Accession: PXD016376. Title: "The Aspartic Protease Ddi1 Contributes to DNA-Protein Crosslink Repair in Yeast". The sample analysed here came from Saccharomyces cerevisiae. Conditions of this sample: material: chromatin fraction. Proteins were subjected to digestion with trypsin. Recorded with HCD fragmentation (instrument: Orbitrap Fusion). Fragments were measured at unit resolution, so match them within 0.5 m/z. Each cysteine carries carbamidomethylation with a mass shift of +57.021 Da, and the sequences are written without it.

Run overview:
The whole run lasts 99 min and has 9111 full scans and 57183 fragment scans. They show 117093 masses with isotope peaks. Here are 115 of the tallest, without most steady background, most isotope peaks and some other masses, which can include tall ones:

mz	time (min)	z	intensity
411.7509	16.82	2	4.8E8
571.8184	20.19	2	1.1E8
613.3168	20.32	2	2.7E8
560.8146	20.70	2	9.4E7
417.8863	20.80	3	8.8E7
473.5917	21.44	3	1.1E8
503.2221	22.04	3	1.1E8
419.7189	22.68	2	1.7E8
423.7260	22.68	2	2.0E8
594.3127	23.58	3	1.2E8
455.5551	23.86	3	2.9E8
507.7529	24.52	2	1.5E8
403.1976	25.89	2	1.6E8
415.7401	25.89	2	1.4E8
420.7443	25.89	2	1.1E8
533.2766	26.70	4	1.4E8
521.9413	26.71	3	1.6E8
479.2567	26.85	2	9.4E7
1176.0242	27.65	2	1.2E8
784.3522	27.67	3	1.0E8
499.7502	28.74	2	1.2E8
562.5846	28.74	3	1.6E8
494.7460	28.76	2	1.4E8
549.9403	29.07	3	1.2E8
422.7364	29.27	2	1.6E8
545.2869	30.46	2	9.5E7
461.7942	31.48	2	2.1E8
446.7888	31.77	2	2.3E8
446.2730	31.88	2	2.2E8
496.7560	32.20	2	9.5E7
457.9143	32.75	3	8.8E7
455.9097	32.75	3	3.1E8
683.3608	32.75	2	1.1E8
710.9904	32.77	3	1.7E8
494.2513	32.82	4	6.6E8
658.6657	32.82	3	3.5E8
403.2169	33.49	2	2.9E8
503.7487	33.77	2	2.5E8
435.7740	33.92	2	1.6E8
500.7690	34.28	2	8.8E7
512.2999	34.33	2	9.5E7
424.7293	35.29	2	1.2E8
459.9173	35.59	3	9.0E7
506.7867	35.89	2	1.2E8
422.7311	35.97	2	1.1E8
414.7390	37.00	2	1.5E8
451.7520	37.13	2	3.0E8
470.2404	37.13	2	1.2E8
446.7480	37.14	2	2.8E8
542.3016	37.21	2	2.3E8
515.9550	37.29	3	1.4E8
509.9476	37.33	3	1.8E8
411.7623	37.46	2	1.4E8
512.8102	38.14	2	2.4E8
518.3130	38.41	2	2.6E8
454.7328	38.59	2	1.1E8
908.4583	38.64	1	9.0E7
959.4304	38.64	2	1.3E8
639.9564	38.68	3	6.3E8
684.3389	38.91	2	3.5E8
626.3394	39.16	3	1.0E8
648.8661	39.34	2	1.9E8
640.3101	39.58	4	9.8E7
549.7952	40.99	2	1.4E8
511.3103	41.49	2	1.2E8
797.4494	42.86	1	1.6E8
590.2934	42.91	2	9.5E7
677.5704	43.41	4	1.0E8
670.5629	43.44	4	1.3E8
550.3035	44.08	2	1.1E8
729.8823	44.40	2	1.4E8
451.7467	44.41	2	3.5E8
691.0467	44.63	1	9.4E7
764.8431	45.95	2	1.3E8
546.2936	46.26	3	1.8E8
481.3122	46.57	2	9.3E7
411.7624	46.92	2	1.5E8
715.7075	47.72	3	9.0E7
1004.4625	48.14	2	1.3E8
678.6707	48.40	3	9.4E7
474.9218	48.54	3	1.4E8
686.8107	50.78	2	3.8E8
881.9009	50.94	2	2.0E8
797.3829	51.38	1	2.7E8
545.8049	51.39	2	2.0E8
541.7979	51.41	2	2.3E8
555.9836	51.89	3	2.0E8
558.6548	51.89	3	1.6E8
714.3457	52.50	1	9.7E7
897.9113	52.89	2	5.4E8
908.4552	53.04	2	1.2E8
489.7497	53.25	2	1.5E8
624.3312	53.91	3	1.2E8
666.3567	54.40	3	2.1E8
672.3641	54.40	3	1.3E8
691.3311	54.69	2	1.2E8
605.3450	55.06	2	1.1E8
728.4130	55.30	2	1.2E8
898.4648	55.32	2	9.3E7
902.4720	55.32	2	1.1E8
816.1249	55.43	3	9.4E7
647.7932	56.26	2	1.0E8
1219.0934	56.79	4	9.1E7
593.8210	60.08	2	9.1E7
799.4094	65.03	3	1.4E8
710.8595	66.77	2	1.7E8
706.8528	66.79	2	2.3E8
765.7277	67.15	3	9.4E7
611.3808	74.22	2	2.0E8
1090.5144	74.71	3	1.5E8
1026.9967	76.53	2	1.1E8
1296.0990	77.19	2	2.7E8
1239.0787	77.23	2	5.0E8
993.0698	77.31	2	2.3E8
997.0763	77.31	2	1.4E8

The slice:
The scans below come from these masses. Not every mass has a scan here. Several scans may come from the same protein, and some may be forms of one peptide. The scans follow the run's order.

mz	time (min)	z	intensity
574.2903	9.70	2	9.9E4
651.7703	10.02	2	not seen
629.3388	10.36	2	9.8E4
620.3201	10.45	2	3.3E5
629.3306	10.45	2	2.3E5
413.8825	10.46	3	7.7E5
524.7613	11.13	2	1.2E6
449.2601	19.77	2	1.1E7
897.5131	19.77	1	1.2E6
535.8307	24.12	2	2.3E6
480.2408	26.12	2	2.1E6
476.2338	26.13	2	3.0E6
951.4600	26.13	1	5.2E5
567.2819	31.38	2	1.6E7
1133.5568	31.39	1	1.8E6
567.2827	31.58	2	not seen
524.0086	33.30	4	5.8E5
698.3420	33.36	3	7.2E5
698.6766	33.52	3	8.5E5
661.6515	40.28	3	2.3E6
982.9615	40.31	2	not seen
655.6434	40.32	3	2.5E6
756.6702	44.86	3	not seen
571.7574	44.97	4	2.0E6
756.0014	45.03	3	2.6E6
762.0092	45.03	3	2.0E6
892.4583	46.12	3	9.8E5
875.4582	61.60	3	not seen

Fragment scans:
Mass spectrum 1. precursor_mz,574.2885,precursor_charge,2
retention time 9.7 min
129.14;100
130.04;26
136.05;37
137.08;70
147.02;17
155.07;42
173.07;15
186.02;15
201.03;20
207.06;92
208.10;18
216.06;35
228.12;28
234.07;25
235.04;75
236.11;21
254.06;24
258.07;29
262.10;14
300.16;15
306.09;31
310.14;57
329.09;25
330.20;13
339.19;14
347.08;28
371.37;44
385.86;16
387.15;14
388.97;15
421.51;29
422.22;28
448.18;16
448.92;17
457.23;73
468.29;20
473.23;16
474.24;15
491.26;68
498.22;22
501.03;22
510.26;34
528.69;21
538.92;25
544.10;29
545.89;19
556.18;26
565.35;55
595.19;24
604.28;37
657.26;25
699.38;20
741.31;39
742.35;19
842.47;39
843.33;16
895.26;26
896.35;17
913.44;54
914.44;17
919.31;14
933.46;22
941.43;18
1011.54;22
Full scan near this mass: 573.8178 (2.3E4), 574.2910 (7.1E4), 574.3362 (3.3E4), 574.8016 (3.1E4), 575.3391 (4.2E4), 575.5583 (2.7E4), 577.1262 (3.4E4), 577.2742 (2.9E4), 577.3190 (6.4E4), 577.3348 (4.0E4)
Matched peaks:
147.02 → y1 +K
491.26 → y4 +SQE
604.28 → y5 +I
741.31 → y6 +H
371.37 → y6²⁺
842.47 → y7 +T
913.44 → y8 +A
457.23 → y8²⁺
538.92 → y9²⁺ +Y
235.04 → b2 +AY
306.09 → b3 +A
544.10 → b5 +TH
657.26 → b6 +I
129.14 → y1-H2O
258.07 → y2-H2O
387.15 → y3-NH3
473.23 → y4-H2O
207.06 → a2
565.35 → prec-H2O²⁺
136.05 → imm. Y
742.35 → y6 M+1
843.33 → y7 M+1
914.44 → y8 M+1
Leading candidate: AYATHISQEK (confidence 99%)

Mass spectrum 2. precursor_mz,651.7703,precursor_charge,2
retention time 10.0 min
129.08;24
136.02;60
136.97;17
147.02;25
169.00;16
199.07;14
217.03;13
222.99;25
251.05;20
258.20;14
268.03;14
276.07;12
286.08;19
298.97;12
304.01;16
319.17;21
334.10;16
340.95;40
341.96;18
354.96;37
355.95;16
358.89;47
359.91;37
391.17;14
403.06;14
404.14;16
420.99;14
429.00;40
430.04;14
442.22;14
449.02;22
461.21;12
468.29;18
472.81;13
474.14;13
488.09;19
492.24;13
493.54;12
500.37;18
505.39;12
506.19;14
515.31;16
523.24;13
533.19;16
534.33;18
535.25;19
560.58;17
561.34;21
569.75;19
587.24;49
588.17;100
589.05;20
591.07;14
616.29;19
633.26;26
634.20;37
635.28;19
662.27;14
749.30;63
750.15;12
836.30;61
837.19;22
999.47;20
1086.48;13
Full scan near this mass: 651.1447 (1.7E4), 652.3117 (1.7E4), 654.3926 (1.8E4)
Matched peaks:
147.02 → y1 +K
404.14 → y3 +QE
533.19 → y4 +E
662.27 → y5 +E
749.30 → y6 +S
836.30 → y7 +S
999.47 → y8 +Y
500.37 → y8²⁺
1086.48 → y9 +S
587.24 → y10²⁺ +S
217.03 → b2 +ES
304.01 → b3 +S
129.08 → y1-H2O
258.20 → y2-H2O
199.07 → b2-H2O
286.08 → b3-H2O
449.02 → b4-H2O
276.07 → y2 or a3
136.02 → imm. Y
750.15 → y6 M+1
837.19 → y7 M+1
Leading candidate: ESSYSSEEQEK (confidence 99%)

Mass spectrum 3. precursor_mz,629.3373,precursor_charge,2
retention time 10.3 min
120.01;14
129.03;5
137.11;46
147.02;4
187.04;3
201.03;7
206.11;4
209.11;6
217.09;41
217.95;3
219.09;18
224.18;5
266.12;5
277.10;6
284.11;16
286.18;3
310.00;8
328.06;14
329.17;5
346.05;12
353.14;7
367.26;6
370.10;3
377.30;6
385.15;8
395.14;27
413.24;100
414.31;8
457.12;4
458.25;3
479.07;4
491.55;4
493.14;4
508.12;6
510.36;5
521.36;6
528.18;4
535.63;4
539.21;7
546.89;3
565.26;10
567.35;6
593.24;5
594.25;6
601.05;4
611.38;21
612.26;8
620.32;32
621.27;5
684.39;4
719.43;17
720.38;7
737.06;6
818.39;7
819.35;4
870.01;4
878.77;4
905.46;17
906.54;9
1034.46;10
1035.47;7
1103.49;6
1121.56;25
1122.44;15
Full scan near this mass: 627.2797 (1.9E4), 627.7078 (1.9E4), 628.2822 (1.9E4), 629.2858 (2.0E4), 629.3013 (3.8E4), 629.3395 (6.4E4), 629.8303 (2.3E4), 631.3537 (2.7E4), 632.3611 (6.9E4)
Matched peaks:
329.17 → y3 +GSR[Label:13C(6)15N(4)]
457.12 → y4 +Q
719.43 → y6 +VY
818.39 → y7 +V
905.46 → y8 +S
1034.46 → y9 +E
1121.56 → y10 +S
224.18 → b2 +K[Label:13C(6)15N(2)]S
353.14 → b3 +E
539.21 → b5 +SV
1103.49 → y10-H2O
206.11 → b2-H2O
521.36 → b5-H2O
720.38 → y6 M+1
819.35 → y7 M+1
906.54 → y8 M+1
1035.47 → y9 M+1
1122.44 → y10 M+1
Leading candidate: K[Label:13C(6)15N(2)]SESVVYQGSR[Label:13C(6)15N(4)] (confidence 90%)

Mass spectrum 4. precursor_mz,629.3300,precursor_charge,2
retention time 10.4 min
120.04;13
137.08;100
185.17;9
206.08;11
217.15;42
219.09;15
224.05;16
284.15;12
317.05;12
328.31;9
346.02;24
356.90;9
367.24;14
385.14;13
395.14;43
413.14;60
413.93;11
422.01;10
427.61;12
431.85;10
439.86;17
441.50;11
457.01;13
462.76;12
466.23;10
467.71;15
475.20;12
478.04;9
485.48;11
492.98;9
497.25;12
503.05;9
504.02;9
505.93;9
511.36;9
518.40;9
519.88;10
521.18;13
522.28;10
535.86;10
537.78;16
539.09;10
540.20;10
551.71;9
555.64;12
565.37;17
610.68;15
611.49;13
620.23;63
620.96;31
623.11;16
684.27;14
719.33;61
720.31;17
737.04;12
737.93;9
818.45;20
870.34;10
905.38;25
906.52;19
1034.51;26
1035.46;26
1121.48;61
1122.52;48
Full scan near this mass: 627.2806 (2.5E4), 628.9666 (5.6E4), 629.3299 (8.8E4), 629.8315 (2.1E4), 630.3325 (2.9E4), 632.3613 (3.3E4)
Same precursor as scan 3 and at about the same time. Recurring here: scan 3's b2, b5, y6, y7, y8, y9 and y10.
Matched peaks:
185.17 → y1 +R[Label:13C(6)15N(4)]
719.33 → y6
818.45 → y7 +V
905.38 → y8 +S
1034.51 → y9 +E
1121.48 → y10 +S
224.05 → b2 +K[Label:13C(6)15N(2)]S
539.09 → b5 +ESV
206.08 → b2-H2O
521.18 → b5-H2O
720.31 → y6 M+1
1122.52 → y10 M+1
Leading candidate: K[Label:13C(6)15N(2)]SESVVYQGSR[Label:13C(6)15N(4)] (confidence 99%)

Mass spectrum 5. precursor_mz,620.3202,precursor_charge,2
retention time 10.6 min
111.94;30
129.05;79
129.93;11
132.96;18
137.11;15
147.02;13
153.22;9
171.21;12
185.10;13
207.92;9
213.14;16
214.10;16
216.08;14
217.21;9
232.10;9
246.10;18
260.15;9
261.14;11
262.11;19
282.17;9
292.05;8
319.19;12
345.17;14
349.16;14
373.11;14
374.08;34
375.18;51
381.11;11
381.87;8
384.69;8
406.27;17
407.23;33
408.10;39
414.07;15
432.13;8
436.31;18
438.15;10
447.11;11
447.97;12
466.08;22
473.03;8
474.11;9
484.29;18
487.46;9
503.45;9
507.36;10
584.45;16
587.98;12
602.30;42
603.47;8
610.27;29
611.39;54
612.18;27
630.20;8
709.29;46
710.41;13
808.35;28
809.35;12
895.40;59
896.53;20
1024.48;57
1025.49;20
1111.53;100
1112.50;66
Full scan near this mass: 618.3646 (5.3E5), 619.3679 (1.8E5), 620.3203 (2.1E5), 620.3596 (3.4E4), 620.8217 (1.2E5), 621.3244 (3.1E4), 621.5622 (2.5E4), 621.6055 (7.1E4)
Matched peaks:
262.11 → y2 +SR
319.19 → y3 +G
447.11 → y4 +Q
610.27 → y5 +Y
709.29 → y6 +V
808.35 → y7 +V
895.40 → y8 +S
1024.48 → y9 +E
1111.53 → y10 +S
216.08 → b2 +KS
345.17 → b3 +E
432.13 → b4 +S
630.20 → b6 +VV
414.07 → b4-H2O
611.39 → prec-H2O²⁺
710.41 → y6 M+1
809.35 → y7 M+1
896.53 → y8 M+1
1025.49 → y9 M+1
1112.50 → y10 M+1
Leading candidate: KSESVVYQGSR (confidence 99%)

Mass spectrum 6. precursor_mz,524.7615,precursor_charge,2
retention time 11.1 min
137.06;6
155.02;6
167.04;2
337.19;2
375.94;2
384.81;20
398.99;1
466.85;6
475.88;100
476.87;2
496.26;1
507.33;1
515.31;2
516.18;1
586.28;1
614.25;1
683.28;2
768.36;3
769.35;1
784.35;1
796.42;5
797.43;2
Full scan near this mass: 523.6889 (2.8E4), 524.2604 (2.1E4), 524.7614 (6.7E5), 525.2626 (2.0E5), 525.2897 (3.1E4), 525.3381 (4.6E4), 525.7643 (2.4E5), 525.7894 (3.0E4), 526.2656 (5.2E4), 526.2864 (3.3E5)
Matched peaks: -
Leading candidate: unidentified

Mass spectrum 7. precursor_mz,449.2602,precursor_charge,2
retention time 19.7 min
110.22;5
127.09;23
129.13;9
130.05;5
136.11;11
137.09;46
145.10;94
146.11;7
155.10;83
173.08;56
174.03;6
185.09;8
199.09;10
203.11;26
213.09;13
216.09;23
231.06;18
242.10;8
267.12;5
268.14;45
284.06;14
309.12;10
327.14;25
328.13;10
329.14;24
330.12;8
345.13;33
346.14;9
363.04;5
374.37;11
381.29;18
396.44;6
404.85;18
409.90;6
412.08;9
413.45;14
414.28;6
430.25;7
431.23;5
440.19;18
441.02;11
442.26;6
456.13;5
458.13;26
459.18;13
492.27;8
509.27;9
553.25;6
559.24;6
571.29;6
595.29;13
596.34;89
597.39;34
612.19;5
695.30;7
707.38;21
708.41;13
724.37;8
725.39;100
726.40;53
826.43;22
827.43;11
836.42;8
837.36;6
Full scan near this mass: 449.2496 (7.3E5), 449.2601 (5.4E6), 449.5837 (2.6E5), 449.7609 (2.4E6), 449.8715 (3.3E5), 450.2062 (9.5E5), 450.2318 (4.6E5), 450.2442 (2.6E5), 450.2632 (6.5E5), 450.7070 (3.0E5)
Matched peaks:
155.10 → y1 +K[Label:13C(6)15N(2)]
268.14 → y2 +I
381.29 → y3 +I
509.27 → y4 +Q
596.34 → y5 +S
725.39 → y6 +E
826.43 → y7 +T
173.08 → b2 +AT
137.09 → y1-H2O
492.27 → y4-NH3
707.38 → y6-H2O
284.06 → b3-H2O
612.19 → b6-H2O
145.10 → a2
440.19 → prec-H2O²⁺
597.39 → y5 M+1
726.40 → y6 M+1
827.43 → y7 M+1
Leading candidate: ATESQIIK[Label:13C(6)15N(2)] (confidence 99%)

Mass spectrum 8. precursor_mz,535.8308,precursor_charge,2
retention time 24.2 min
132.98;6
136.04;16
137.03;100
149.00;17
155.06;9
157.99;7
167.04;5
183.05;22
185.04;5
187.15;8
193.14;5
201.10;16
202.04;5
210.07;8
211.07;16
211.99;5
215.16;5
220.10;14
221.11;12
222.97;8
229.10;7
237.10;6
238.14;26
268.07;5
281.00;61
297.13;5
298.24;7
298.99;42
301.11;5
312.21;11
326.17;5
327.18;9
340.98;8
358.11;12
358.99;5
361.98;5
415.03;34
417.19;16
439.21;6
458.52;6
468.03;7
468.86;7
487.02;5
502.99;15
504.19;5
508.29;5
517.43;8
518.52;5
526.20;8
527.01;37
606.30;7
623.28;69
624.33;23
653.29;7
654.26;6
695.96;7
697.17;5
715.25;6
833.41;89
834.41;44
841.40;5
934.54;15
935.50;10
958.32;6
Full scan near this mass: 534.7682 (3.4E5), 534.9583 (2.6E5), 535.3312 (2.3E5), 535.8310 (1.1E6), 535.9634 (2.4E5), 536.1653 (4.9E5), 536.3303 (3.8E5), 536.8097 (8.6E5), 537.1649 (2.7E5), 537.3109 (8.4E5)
Matched peaks:
155.06 → y1 +K[Label:13C(6)15N(2)]
326.17 → y3 +GN
439.21 → y4 +L
526.20 → y5 +S
623.28 → y6 +P
312.21 → y6²⁺
833.41 → y8 +PI
417.19 → y8²⁺
934.54 → y9 +T
238.14 → b2 +K[Label:13C(6)15N(2)]T
137.03 → y1-H2O
508.29 → y5-H2O
606.30 → y6-NH3
220.10 → b2-H2O
210.07 → a2
527.01 → prec-H2O²⁺
624.33 → y6 M+1
834.41 → y8 M+1
935.50 → y9 M+1
Leading candidate: K[Label:13C(6)15N(2)]TPIPSLGNK[Label:13C(6)15N(2)] (confidence 99%)

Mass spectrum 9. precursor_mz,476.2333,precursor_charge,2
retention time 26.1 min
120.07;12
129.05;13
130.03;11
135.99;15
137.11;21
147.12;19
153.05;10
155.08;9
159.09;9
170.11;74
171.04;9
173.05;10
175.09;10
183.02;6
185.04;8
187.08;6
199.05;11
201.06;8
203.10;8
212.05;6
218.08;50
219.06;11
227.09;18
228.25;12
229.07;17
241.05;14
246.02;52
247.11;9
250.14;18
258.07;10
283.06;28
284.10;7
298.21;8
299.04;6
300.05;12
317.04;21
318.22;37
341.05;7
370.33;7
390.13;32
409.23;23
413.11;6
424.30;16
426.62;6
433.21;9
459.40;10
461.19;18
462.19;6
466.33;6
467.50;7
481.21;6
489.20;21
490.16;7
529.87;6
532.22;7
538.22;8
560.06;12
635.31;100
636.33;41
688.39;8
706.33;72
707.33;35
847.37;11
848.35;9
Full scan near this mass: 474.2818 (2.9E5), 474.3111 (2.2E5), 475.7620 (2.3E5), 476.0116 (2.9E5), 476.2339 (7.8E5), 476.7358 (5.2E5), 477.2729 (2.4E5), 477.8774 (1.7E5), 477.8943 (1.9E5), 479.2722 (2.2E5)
Matched peaks:
147.12 → y1 +K
409.23 → y3 +YV
538.22 → y4 +E
635.31 → y5 +P
318.22 → y5²⁺
706.33 → y6 +A
246.02 → b2 +NM
317.04 → b3 +A
129.05 → y1-H2O
229.07 → b2-NH3
300.05 → b3-NH3
218.08 → a2
135.99 → imm. Y
636.33 → y5 M+1
707.33 → y6 M+1
Leading candidate: NMAPEYVK (confidence 99%)

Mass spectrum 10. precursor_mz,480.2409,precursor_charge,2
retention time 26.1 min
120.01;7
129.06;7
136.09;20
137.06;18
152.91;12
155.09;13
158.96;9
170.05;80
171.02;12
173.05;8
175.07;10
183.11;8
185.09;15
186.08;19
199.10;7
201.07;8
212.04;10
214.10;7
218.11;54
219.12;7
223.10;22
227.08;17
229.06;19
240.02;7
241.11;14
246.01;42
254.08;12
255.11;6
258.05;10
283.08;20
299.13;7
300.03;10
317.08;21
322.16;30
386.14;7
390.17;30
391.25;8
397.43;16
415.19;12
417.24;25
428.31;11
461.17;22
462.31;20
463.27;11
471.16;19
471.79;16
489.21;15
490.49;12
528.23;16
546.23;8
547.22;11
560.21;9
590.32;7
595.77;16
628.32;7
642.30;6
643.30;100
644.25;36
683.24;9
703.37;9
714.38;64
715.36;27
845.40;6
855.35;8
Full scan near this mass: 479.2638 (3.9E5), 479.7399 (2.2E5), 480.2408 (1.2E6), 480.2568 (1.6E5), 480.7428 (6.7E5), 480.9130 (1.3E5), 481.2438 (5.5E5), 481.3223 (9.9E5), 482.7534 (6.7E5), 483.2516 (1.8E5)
Relative to scan 9, the neutral mass is about 8.02 Da heavier. Shared peaks include that scan's b2 and b3. Moved by the same mass, divided by the ion's charge: that scan's y1 to 155.09, y3 to 417.24, y4 to 546.23, y5 to 643.30, y5²⁺ to 322.16.
Matched peaks:
155.09 → y1 +K[Label:13C(6)15N(2)]
254.08 → y2 +V
417.24 → y3 +Y
546.23 → y4 +E
643.30 → y5 +P
322.16 → y5²⁺
714.38 → y6 +A
845.40 → y7 +M
246.01 → b2 +NM
317.08 → b3 +A
528.23 → y4-H2O
229.06 → b2-NH3
299.13 → b3-H2O
300.03 → b3-NH3
218.11 → a2
386.14 → a4
471.16 → prec-H2O²⁺
136.09 → imm. Y
644.25 → y5 M+1
715.36 → y6 M+1
Leading candidate: NMAPEYVK[Label:13C(6)15N(2)] (confidence 99%)

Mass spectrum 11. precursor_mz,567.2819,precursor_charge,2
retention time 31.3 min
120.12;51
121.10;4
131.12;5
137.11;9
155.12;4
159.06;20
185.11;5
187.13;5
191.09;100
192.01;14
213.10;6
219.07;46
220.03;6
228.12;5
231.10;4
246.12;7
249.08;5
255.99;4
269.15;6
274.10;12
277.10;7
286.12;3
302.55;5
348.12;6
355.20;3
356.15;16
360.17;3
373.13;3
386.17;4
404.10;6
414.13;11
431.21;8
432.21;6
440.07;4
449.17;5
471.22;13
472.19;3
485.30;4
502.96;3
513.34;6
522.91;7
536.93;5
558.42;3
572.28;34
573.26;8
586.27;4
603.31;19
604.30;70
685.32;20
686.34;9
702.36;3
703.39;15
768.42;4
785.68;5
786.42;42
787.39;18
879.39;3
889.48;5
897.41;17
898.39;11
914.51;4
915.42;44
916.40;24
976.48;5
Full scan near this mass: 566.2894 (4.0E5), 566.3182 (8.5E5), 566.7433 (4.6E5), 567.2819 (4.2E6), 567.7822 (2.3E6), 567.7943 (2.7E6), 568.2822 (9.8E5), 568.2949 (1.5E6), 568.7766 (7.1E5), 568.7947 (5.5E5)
Matched peaks:
155.12 → y1 +K[Label:13C(6)15N(2)]
269.15 → y2 +N
356.15 → y3 +S
471.22 → y4 +D
572.28 → y5 +T
685.32 → y6 +L
786.42 → y7 +T
915.42 → y8 +E
219.07 → b2 +AF
348.12 → b3 +E
449.17 → b4 +T
137.11 → y1-H2O
768.42 → y7-H2O
897.41 → y8-H2O
431.21 → b4-H2O
191.09 → a2
120.12 → imm. F
472.19 → y4 M+1
573.26 → y5 M+1
686.34 → y6 M+1
787.39 → y7 M+1
916.40 → y8 M+1
Leading candidate: AFETLTDSNK[Label:13C(6)15N(2)] (confidence 99%)

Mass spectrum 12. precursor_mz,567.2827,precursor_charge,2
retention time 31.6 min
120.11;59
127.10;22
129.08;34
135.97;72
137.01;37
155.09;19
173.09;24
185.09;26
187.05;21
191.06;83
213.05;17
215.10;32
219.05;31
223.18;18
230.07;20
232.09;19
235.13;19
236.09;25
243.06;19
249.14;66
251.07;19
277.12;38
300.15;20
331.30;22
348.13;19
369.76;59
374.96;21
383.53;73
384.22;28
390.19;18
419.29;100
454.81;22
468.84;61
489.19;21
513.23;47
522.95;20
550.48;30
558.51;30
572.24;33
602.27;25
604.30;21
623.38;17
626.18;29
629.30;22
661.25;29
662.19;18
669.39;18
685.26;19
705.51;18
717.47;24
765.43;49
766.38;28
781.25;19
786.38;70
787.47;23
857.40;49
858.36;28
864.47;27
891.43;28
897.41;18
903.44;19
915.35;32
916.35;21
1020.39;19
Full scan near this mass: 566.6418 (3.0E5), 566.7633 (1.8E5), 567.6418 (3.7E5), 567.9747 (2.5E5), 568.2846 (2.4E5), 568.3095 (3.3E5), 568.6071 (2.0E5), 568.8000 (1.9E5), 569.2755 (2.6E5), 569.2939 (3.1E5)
The same precursor as scan 11 and at about the same time. Shared peaks include that scan's b2, b3, y1, y5, y6, y7 and y8.
Matched peaks:
155.09 → y1 +K[Label:13C(6)15N(2)]
572.24 → y5
685.26 → y6 +L
786.38 → y7 +T
915.35 → y8 +E
219.05 → b2 +AF
348.13 → b3 +E
251.07 → y2-H2O
897.41 → y8-H2O
191.06 → a2
558.51 → prec-H2O²⁺
120.11 → imm. F
787.47 → y7 M+1
916.35 → y8 M+1
Leading candidate: AFETLTDSNK[Label:13C(6)15N(2)] (confidence 99%)

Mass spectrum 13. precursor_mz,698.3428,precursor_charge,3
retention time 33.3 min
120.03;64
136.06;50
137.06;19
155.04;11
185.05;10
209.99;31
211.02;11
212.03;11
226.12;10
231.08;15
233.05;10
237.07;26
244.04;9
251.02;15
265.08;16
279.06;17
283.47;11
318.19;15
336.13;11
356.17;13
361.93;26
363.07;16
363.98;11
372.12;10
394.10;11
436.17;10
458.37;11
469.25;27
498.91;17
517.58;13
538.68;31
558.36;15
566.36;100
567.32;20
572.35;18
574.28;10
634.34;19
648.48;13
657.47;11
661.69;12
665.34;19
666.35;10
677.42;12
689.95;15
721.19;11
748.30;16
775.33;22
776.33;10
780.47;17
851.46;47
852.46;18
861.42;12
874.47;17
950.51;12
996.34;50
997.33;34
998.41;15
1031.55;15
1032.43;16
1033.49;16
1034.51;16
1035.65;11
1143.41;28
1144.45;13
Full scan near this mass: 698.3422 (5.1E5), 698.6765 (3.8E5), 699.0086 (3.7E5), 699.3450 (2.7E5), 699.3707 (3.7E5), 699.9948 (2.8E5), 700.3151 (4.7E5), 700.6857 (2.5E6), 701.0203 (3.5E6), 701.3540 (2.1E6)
Matched peaks:
372.12 → y3 +PKK
469.25 → y4 +P
566.36 → y5 +P
665.34 → y6 +V
780.47 → y7 +D
851.46 → y8 +A
950.51 → y9 +V
356.17 → b3 +RAQ
634.34 → b5 +YD
996.34 → b8 +SCD
498.91 → b8²⁺
1143.41 → b9 +F
572.35 → b9²⁺
657.47 → b11²⁺ +VA
861.42 → b15²⁺
120.03 → imm. F
136.06 → imm. Y
567.32 → y5 M+1
666.35 → y6 M+1
852.46 → y8 M+1
997.33 → b8 M+1
1144.45 → b9 M+1
Leading candidate: RAQYDSCDFVADVPPPKK (confidence 98%)

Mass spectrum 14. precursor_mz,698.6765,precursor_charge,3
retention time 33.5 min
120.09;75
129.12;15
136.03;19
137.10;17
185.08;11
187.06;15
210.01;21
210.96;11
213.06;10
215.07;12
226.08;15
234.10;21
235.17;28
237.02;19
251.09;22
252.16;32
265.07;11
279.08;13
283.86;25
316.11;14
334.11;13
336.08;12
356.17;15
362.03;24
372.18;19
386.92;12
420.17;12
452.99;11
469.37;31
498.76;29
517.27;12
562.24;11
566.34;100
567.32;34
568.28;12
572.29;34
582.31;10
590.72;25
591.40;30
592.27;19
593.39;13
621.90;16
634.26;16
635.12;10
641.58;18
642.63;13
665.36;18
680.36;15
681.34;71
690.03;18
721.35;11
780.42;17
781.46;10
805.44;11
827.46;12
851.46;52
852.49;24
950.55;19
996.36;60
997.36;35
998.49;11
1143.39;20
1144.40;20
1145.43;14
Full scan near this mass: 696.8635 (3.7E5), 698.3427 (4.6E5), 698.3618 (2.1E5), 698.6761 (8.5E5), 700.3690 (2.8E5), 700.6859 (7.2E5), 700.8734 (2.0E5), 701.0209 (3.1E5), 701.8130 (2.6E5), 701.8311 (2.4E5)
Matched peaks:
372.18 → y3 +PKK
469.37 → y4 +P
235.17 → y4²⁺
566.34 → y5 +P
283.86 → y5²⁺
665.36 → y6 +V
780.42 → y7 +D
851.46 → y8 +A
950.55 → y9 +V
356.17 → b3 +RAQ
634.26 → b5 +YD
996.36 → b8 +SCD
498.76 → b8²⁺
1143.39 → b9 +F
572.29 → b9²⁺
621.90 → b10²⁺ +V
129.12 → a1 or y1-H2O
721.35 → b6 or y13-H2O²⁺
120.09 → imm. F
136.03 → imm. Y
567.32 → y5 M+1
781.46 → y7 M+1
852.49 → y8 M+1
997.36 → b8 M+1
Leading candidate: RAQYDSCDFVADVPPPKK with an M+1 precursor (confidence 99%)

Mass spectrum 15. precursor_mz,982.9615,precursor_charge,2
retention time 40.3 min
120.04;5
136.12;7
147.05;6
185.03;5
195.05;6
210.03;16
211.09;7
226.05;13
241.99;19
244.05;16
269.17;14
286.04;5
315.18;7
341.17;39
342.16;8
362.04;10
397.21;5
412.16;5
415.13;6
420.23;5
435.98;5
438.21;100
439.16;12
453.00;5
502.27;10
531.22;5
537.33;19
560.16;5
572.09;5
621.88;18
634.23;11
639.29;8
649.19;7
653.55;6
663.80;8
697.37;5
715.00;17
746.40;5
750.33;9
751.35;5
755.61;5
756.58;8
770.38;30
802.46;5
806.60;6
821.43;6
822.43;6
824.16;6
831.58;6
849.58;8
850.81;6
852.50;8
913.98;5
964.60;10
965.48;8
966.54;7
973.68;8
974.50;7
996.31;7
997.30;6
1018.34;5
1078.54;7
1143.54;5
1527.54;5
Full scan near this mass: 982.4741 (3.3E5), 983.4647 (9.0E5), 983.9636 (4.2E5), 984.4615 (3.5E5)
Relative to scan 13, this peptide measures about 128.10 Da lighter. Recurring here: scan 13's b5, b8 and b9. Moved by the same mass: scan 13's y3 to 244.05 (y2 here), y4 to 341.17 (y3 here), y5 to 438.21 (y4 here), y6 to 537.33 (y5 here).
Matched peaks:
147.05 → y1 +K
244.05 → y2 +P
341.17 → y3 +P
438.21 → y4 +P
537.33 → y5 +V
634.23 → b5
996.31 → b8 +SCD
1143.54 → b9 +F
621.88 → b10²⁺ +V
1527.54 → b13 +ADV
226.05 → y2-H2O
420.23 → y4-H2O
210.03 → b2-H2O
502.27 → b4-NH3
852.50 → b15-H2O²⁺
715.00 → y13-H2O²⁺ or b12²⁺
120.04 → imm. F
136.12 → imm. Y
439.16 → y4 M+1
Leading candidate: RAQYDSCDFVADVPPPK (confidence 99%)

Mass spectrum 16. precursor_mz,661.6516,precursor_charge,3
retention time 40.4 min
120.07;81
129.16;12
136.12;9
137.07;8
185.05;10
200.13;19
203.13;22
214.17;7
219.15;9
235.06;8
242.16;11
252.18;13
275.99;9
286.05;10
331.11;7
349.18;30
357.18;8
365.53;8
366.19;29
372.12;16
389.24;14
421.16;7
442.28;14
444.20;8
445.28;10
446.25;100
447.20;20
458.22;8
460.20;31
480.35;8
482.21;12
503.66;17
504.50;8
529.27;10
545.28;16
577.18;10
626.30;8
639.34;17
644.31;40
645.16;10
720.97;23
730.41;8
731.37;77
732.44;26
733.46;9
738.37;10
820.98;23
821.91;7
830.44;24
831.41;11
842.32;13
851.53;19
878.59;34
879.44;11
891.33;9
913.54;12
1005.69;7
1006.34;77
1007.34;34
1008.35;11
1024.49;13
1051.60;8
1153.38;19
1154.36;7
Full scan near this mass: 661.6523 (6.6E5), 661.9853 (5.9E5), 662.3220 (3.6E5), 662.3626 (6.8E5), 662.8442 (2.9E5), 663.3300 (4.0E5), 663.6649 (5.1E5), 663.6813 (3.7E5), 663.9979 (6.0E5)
Matched peaks:
252.18 → y2 +PK[Label:13C(6)15N(2)]
349.18 → y3 +P
446.25 → y4 +P
545.28 → y5 +V
731.37 → y7 +AD
830.44 → y8 +V
366.19 → b3 +R[Label:13C(6)15N(4)]AQ
529.27 → b4 +Y
644.31 → b5 +D
891.33 → b7 +SC
1006.34 → b8 +D
503.66 → b8²⁺
1153.38 → b9 +F
577.18 → b9²⁺
480.35 → y9-H2O²⁺
626.30 → b5-H2O
120.07 → imm. F
136.12 → imm. Y
447.20 → y4 M+1
645.16 → b5 M+1
732.44 → y7 M+1
831.41 → y8 M+1
1007.34 → b8 M+1
1154.36 → b9 M+1
Leading candidate: R[Label:13C(6)15N(4)]AQYDSCDFVADVPPPK[Label:13C(6)15N(2)] (confidence 99%)

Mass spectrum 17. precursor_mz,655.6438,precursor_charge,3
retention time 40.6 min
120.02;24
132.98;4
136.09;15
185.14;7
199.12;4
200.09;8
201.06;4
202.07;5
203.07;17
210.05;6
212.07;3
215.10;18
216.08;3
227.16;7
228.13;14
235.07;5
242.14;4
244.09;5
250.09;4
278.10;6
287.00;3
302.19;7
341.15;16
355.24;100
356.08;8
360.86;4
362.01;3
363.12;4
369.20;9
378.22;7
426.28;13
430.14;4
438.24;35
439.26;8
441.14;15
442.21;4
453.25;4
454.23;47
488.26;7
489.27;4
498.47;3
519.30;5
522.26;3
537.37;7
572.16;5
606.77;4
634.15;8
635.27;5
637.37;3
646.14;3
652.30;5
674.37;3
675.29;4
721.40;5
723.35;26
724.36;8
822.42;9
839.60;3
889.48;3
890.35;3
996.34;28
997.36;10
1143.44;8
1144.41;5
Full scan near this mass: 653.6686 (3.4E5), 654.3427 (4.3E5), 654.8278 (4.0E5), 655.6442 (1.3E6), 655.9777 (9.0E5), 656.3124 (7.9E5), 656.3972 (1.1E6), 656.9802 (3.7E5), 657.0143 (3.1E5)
The same neutral mass as scan 15, in a different charge state and at about the same time. The peaks in common include that scan's b5, b8, b9, y2, y3, y4 and y5.
Matched peaks:
244.09 → y2 +PK
341.15 → y3 +P
438.24 → y4 +P
537.37 → y5 +V
652.30 → y6 +D
723.35 → y7 +A
822.42 → y8 +V
228.13 → b2 +RA
634.15 → b5 +QYD
721.40 → b6 +S
441.14 → b7²⁺ +C
996.34 → b8 +D
1143.44 → b9 +F
572.16 → b9²⁺
210.05 → b2-H2O
200.09 → a2
120.02 → imm. F
136.09 → imm. Y
439.26 → y4 M+1
724.36 → y7 M+1
997.36 → b8 M+1
1144.41 → b9 M+1
Leading candidate: RAQYDSCDFVADVPPPK (confidence 99%)

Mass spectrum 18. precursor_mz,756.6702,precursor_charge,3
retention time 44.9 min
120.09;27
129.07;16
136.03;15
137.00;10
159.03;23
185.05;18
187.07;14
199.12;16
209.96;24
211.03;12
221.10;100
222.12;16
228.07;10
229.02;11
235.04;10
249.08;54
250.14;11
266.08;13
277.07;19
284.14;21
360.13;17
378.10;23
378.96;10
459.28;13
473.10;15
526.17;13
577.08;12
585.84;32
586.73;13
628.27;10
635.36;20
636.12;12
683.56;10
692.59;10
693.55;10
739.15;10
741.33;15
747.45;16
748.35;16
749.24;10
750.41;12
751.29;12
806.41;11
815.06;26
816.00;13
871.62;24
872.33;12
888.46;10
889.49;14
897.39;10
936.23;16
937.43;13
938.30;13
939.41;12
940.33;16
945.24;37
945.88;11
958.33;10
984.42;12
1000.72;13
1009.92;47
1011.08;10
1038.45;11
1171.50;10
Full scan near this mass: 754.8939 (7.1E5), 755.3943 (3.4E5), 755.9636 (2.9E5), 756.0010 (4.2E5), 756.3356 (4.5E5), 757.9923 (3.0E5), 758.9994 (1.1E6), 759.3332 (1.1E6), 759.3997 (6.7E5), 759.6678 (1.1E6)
Matched peaks:
284.14 → y2 +HK
958.33 → y8
585.84 → y10²⁺ +PD
635.36 → y11²⁺ +V
815.06 → y14²⁺ +DED
871.62 → y15²⁺ +L
945.24 → y16²⁺ +F
1009.92 → y17²⁺ +E
249.08 → b2 +TF
378.10 → b3 +E
129.07 → y1-H2O
266.08 → y2-H2O
940.33 → y8-H2O
360.13 → b3-H2O
221.10 → a2
120.09 → imm. F
Leading candidate: TFEFLDEDVPDDSSNRDHK with an M+2 precursor (confidence 99%)

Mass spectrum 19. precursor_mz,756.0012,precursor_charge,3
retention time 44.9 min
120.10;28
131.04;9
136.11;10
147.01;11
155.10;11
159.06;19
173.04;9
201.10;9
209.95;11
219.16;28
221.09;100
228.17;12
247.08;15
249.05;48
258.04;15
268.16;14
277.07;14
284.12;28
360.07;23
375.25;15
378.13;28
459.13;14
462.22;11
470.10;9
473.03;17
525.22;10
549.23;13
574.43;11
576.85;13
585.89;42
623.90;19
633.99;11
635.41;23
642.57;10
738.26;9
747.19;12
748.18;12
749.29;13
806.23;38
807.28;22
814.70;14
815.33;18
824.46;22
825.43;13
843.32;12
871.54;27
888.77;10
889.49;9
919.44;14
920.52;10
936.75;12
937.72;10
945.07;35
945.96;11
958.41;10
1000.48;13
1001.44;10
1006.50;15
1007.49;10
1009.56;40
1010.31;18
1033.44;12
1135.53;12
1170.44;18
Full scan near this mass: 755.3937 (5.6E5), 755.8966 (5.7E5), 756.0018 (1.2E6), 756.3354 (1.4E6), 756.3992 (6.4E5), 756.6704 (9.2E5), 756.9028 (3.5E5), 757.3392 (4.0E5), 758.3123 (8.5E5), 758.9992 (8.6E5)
Matched peaks:
147.01 → y1 +K
284.12 → y2 +H
843.32 → y7
958.41 → y8 +D
1170.44 → y10 +PD
585.89 → y10²⁺
635.41 → y11²⁺ +V
815.33 → y14²⁺ +DED
871.54 → y15²⁺ +L
945.07 → y16²⁺ +F
1009.56 → y17²⁺ +E
249.05 → b2 +TF
378.13 → b3 +E
525.22 → b4 +F
738.26 → y6-H2O
360.07 → b3-H2O
221.09 → a2
120.10 → imm. F
Leading candidate: TFEFLDEDVPDDSSNRDHK (confidence 99%)

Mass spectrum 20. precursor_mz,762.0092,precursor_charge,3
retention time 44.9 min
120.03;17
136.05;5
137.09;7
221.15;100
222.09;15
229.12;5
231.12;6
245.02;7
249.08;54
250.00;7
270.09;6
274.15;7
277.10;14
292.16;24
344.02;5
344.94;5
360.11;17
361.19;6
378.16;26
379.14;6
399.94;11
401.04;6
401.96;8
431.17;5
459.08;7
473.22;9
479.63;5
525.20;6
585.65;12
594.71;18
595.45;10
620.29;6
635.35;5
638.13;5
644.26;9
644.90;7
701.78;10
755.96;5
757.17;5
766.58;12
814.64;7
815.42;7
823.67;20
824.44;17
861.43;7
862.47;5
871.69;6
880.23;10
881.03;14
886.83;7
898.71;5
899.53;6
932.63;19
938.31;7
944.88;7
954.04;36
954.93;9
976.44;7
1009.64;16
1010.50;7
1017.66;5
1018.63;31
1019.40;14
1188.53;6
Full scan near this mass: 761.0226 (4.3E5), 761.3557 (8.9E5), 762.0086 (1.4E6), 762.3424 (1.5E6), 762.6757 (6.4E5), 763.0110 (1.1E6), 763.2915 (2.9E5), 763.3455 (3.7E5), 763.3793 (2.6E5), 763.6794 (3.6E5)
Compared with scan 19, the neutral mass is about 18.02 Da heavier. The peaks in common include that scan's b2, b3 and b4. Shifted by that mass, divided by the ion's charge: scan 19's y7 to 861.43, y8 to 976.44, y10 to 1188.53, y10²⁺ to 594.71, y11²⁺ to 644.26.
Matched peaks:
292.16 → y2 +HK[Label:13C(6)15N(2)]
861.43 → y7
431.17 → y7²⁺
976.44 → y8 +D
1188.53 → y10 +PD
594.71 → y10²⁺
644.26 → y11²⁺ +V
701.78 → y12²⁺ +D
766.58 → y13²⁺ +E
823.67 → y14²⁺ +D
880.23 → y15²⁺ +L
954.04 → y16²⁺ +F
1018.63 → y17²⁺ +E
249.08 → b2 +TF
378.16 → b3 +E
525.20 → b4 +F
638.13 → b5 +L
137.09 → y1-H2O
274.15 → y2-H2O
585.65 → y10-H2O²⁺
1009.64 → y17-H2O²⁺
231.12 → b2-H2O
360.11 → b3-H2O
620.29 → b5-H2O
221.15 → a2
120.03 → imm. F
361.19 → b3-H2O M+1
379.14 → b3 M+1
862.47 → y7 M+1
Leading candidate: TFEFLDEDVPDDSSNR[Label:13C(6)15N(4)]DHK[Label:13C(6)15N(2)] (confidence 99%)

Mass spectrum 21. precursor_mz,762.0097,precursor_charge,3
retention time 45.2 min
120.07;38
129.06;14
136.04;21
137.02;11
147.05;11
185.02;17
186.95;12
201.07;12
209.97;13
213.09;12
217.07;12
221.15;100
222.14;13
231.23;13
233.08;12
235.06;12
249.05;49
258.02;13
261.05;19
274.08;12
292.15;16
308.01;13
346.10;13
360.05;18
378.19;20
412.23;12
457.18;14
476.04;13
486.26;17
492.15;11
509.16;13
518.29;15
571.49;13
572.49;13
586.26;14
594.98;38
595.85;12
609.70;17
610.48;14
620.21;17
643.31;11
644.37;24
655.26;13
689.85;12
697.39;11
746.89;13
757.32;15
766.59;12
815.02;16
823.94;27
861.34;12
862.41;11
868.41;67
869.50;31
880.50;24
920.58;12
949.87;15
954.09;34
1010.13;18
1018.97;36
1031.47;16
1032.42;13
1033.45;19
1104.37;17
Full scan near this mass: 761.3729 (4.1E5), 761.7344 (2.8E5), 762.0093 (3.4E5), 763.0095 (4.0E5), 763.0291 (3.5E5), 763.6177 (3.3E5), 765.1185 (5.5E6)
The same precursor as scan 20 and at about the same time. Recurring here: that scan's y2, y7, y10²⁺, y11²⁺, y13²⁺, y14²⁺, y15²⁺ and y16²⁺.
Matched peaks:
292.15 → y2 +HK[Label:13C(6)15N(2)]
861.34 → y7
594.98 → y10²⁺ +PDD
644.37 → y11²⁺ +V
766.59 → y13²⁺ +ED
823.94 → y14²⁺ +D
880.50 → y15²⁺ +L
954.09 → y16²⁺ +F
249.05 → b2 +TF
378.19 → b3 +E
274.08 → y2-H2O
360.05 → b3-H2O
620.21 → b5-H2O
746.89 → b13-H2O²⁺
221.15 → a2
757.32 → y6-NH3 or y13-H2O²⁺
120.07 → imm. F
Leading candidate: TFEFLDEDVPDDSSNR[Label:13C(6)15N(4)]DHK[Label:13C(6)15N(2)] (confidence 99%)

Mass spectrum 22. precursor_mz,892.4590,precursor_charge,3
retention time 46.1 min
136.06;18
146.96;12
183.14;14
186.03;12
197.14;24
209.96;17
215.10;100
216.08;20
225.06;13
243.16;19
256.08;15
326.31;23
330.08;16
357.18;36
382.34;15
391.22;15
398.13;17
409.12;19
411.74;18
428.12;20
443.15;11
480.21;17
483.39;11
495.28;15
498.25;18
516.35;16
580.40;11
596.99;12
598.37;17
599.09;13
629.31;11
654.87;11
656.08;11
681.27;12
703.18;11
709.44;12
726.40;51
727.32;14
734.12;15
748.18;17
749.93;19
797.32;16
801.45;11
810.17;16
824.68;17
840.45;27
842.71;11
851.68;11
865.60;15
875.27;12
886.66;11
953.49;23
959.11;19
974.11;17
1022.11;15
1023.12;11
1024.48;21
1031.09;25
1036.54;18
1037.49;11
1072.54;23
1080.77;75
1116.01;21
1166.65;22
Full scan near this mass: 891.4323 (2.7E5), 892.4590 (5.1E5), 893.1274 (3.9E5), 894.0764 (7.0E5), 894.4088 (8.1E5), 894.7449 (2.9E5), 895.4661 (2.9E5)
Matched peaks:
146.96 → y1 +K
357.18 → y3 +PL
629.31 → y6 +SNA
726.40 → y7 +P
840.45 → y8 +N
953.49 → y9 +I
810.17 → y15²⁺
974.11 → y18²⁺ +TNI
1031.09 → y19²⁺ +N
1080.77 → y20²⁺ +V
1166.65 → y22²⁺ +TA
516.35 → b5
225.06 → b2-H2O
498.25 → b5-H2O
215.10 → a2
243.16 → b2 or y2-NH3
428.12 → y4 or b4-NH3
1024.48 → y10 or b19²⁺
886.66 → prec-H2O³⁺
727.32 → y7 M+1
Leading candidate: EITTAVNTNIHDENVAINPSNAPLK (confidence 99%)

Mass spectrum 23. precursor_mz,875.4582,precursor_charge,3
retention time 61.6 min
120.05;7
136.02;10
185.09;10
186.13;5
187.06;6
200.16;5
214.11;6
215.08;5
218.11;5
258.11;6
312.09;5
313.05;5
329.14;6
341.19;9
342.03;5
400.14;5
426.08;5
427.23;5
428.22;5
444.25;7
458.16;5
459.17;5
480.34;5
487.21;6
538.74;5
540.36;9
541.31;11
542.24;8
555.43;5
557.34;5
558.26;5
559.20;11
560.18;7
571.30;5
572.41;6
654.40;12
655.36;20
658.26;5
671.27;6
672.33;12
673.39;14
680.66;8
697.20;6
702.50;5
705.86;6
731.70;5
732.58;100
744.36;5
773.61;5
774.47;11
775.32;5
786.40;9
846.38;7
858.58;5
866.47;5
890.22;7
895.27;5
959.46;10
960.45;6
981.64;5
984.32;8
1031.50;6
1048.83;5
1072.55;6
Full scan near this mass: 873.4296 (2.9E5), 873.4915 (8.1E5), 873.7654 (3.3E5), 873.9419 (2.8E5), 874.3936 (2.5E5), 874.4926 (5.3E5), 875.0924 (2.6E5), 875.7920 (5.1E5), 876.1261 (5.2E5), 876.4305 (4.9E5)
Matched peaks:
218.11 → y2 +AK
444.25 → y4 +LI
658.26 → y6 +DV
846.38 → y8 +TS
1031.50 → y10 +NA
341.19 → b3 +RLA
959.46 → b8
1072.55 → b9 +L
680.66 → b12²⁺ +ADT
732.58 → y14-H2O²⁺
136.02 → imm. Y
960.45 → b8 M+1
Leading candidate: RLAPTYQELADTYANATSDVLIAK (confidence 98%)

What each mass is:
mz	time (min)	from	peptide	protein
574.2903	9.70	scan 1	AYATHISQEK	DBP7
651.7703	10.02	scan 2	ESSYSSEEQEK	DBP7
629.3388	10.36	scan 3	K[Label:13C(6)15N(2)]SESVVYQGSR[Label:13C(6)15N(4)]	PDI1
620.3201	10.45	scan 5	KSESVVYQGSR	PDI1
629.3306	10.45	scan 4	K[Label:13C(6)15N(2)]SESVVYQGSR[Label:13C(6)15N(4)]	PDI1
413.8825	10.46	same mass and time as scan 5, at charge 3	KSESVVYQGSR	PDI1
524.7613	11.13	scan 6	unknown	-
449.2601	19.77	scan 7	ATESQIIK[Label:13C(6)15N(2)]	ZUO1
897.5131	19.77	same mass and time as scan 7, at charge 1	ATESQIIK[Label:13C(6)15N(2)]	ZUO1
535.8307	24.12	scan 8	K[Label:13C(6)15N(2)]TPIPSLGNK[Label:13C(6)15N(2)]	ZUO1
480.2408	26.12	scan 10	NMAPEYVK[Label:13C(6)15N(2)]	PDI1
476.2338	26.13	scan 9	NMAPEYVK	PDI1
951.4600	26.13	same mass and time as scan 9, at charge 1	NMAPEYVK	PDI1
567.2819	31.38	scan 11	AFETLTDSNK[Label:13C(6)15N(2)]	ZUO1
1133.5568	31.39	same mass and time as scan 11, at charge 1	AFETLTDSNK[Label:13C(6)15N(2)]	ZUO1
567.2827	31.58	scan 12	AFETLTDSNK[Label:13C(6)15N(2)]	ZUO1
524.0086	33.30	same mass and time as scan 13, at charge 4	RAQYDSCDFVADVPPPKK	ZUO1
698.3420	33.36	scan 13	RAQYDSCDFVADVPPPKK	ZUO1
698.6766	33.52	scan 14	RAQYDSCDFVADVPPPKK with an M+1 precursor	ZUO1
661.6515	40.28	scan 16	R[Label:13C(6)15N(4)]AQYDSCDFVADVPPPK[Label:13C(6)15N(2)]	ZUO1
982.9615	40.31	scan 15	RAQYDSCDFVADVPPPK	ZUO1
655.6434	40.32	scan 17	RAQYDSCDFVADVPPPK	ZUO1
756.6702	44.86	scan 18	TFEFLDEDVPDDSSNRDHK with an M+2 precursor	ZUO1
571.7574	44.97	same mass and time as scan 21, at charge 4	TFEFLDEDVPDDSSNR[Label:13C(6)15N(4)]DHK[Label:13C(6)15N(2)]	ZUO1
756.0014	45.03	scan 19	TFEFLDEDVPDDSSNRDHK	ZUO1
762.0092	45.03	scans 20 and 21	TFEFLDEDVPDDSSNR[Label:13C(6)15N(4)]DHK[Label:13C(6)15N(2)]	ZUO1
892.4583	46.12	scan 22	EITTAVNTNIHDENVAINPSNAPLK	DBP7
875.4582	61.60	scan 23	RLAPTYQELADTYANATSDVLIAK	PDI1

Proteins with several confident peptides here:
- Scans 1, 2 and 22: 3 peptides of ATP-dependent RNA helicase DBP7 (DBP7, P36120). These scans cover residues 77-87, 117-141 and 667-676 of its 742 residues.
- Scans 3, 4, 5, 9, 10 and 23: 3 peptides of Protein disulfide-isomerase (PDI1, P17967). These scans cover residues 66-73, 411-434 and 461-471 of its 522 residues.
- Scans 7, 8, 11, 12, 13, 14, 15, 16, 17, 18, 19, 20 and 21: 6 peptides of Zuotin (ZUO1, P32527). These scans cover residues 111-118, 151-178, 201-210 and 232-250 of its 433 residues.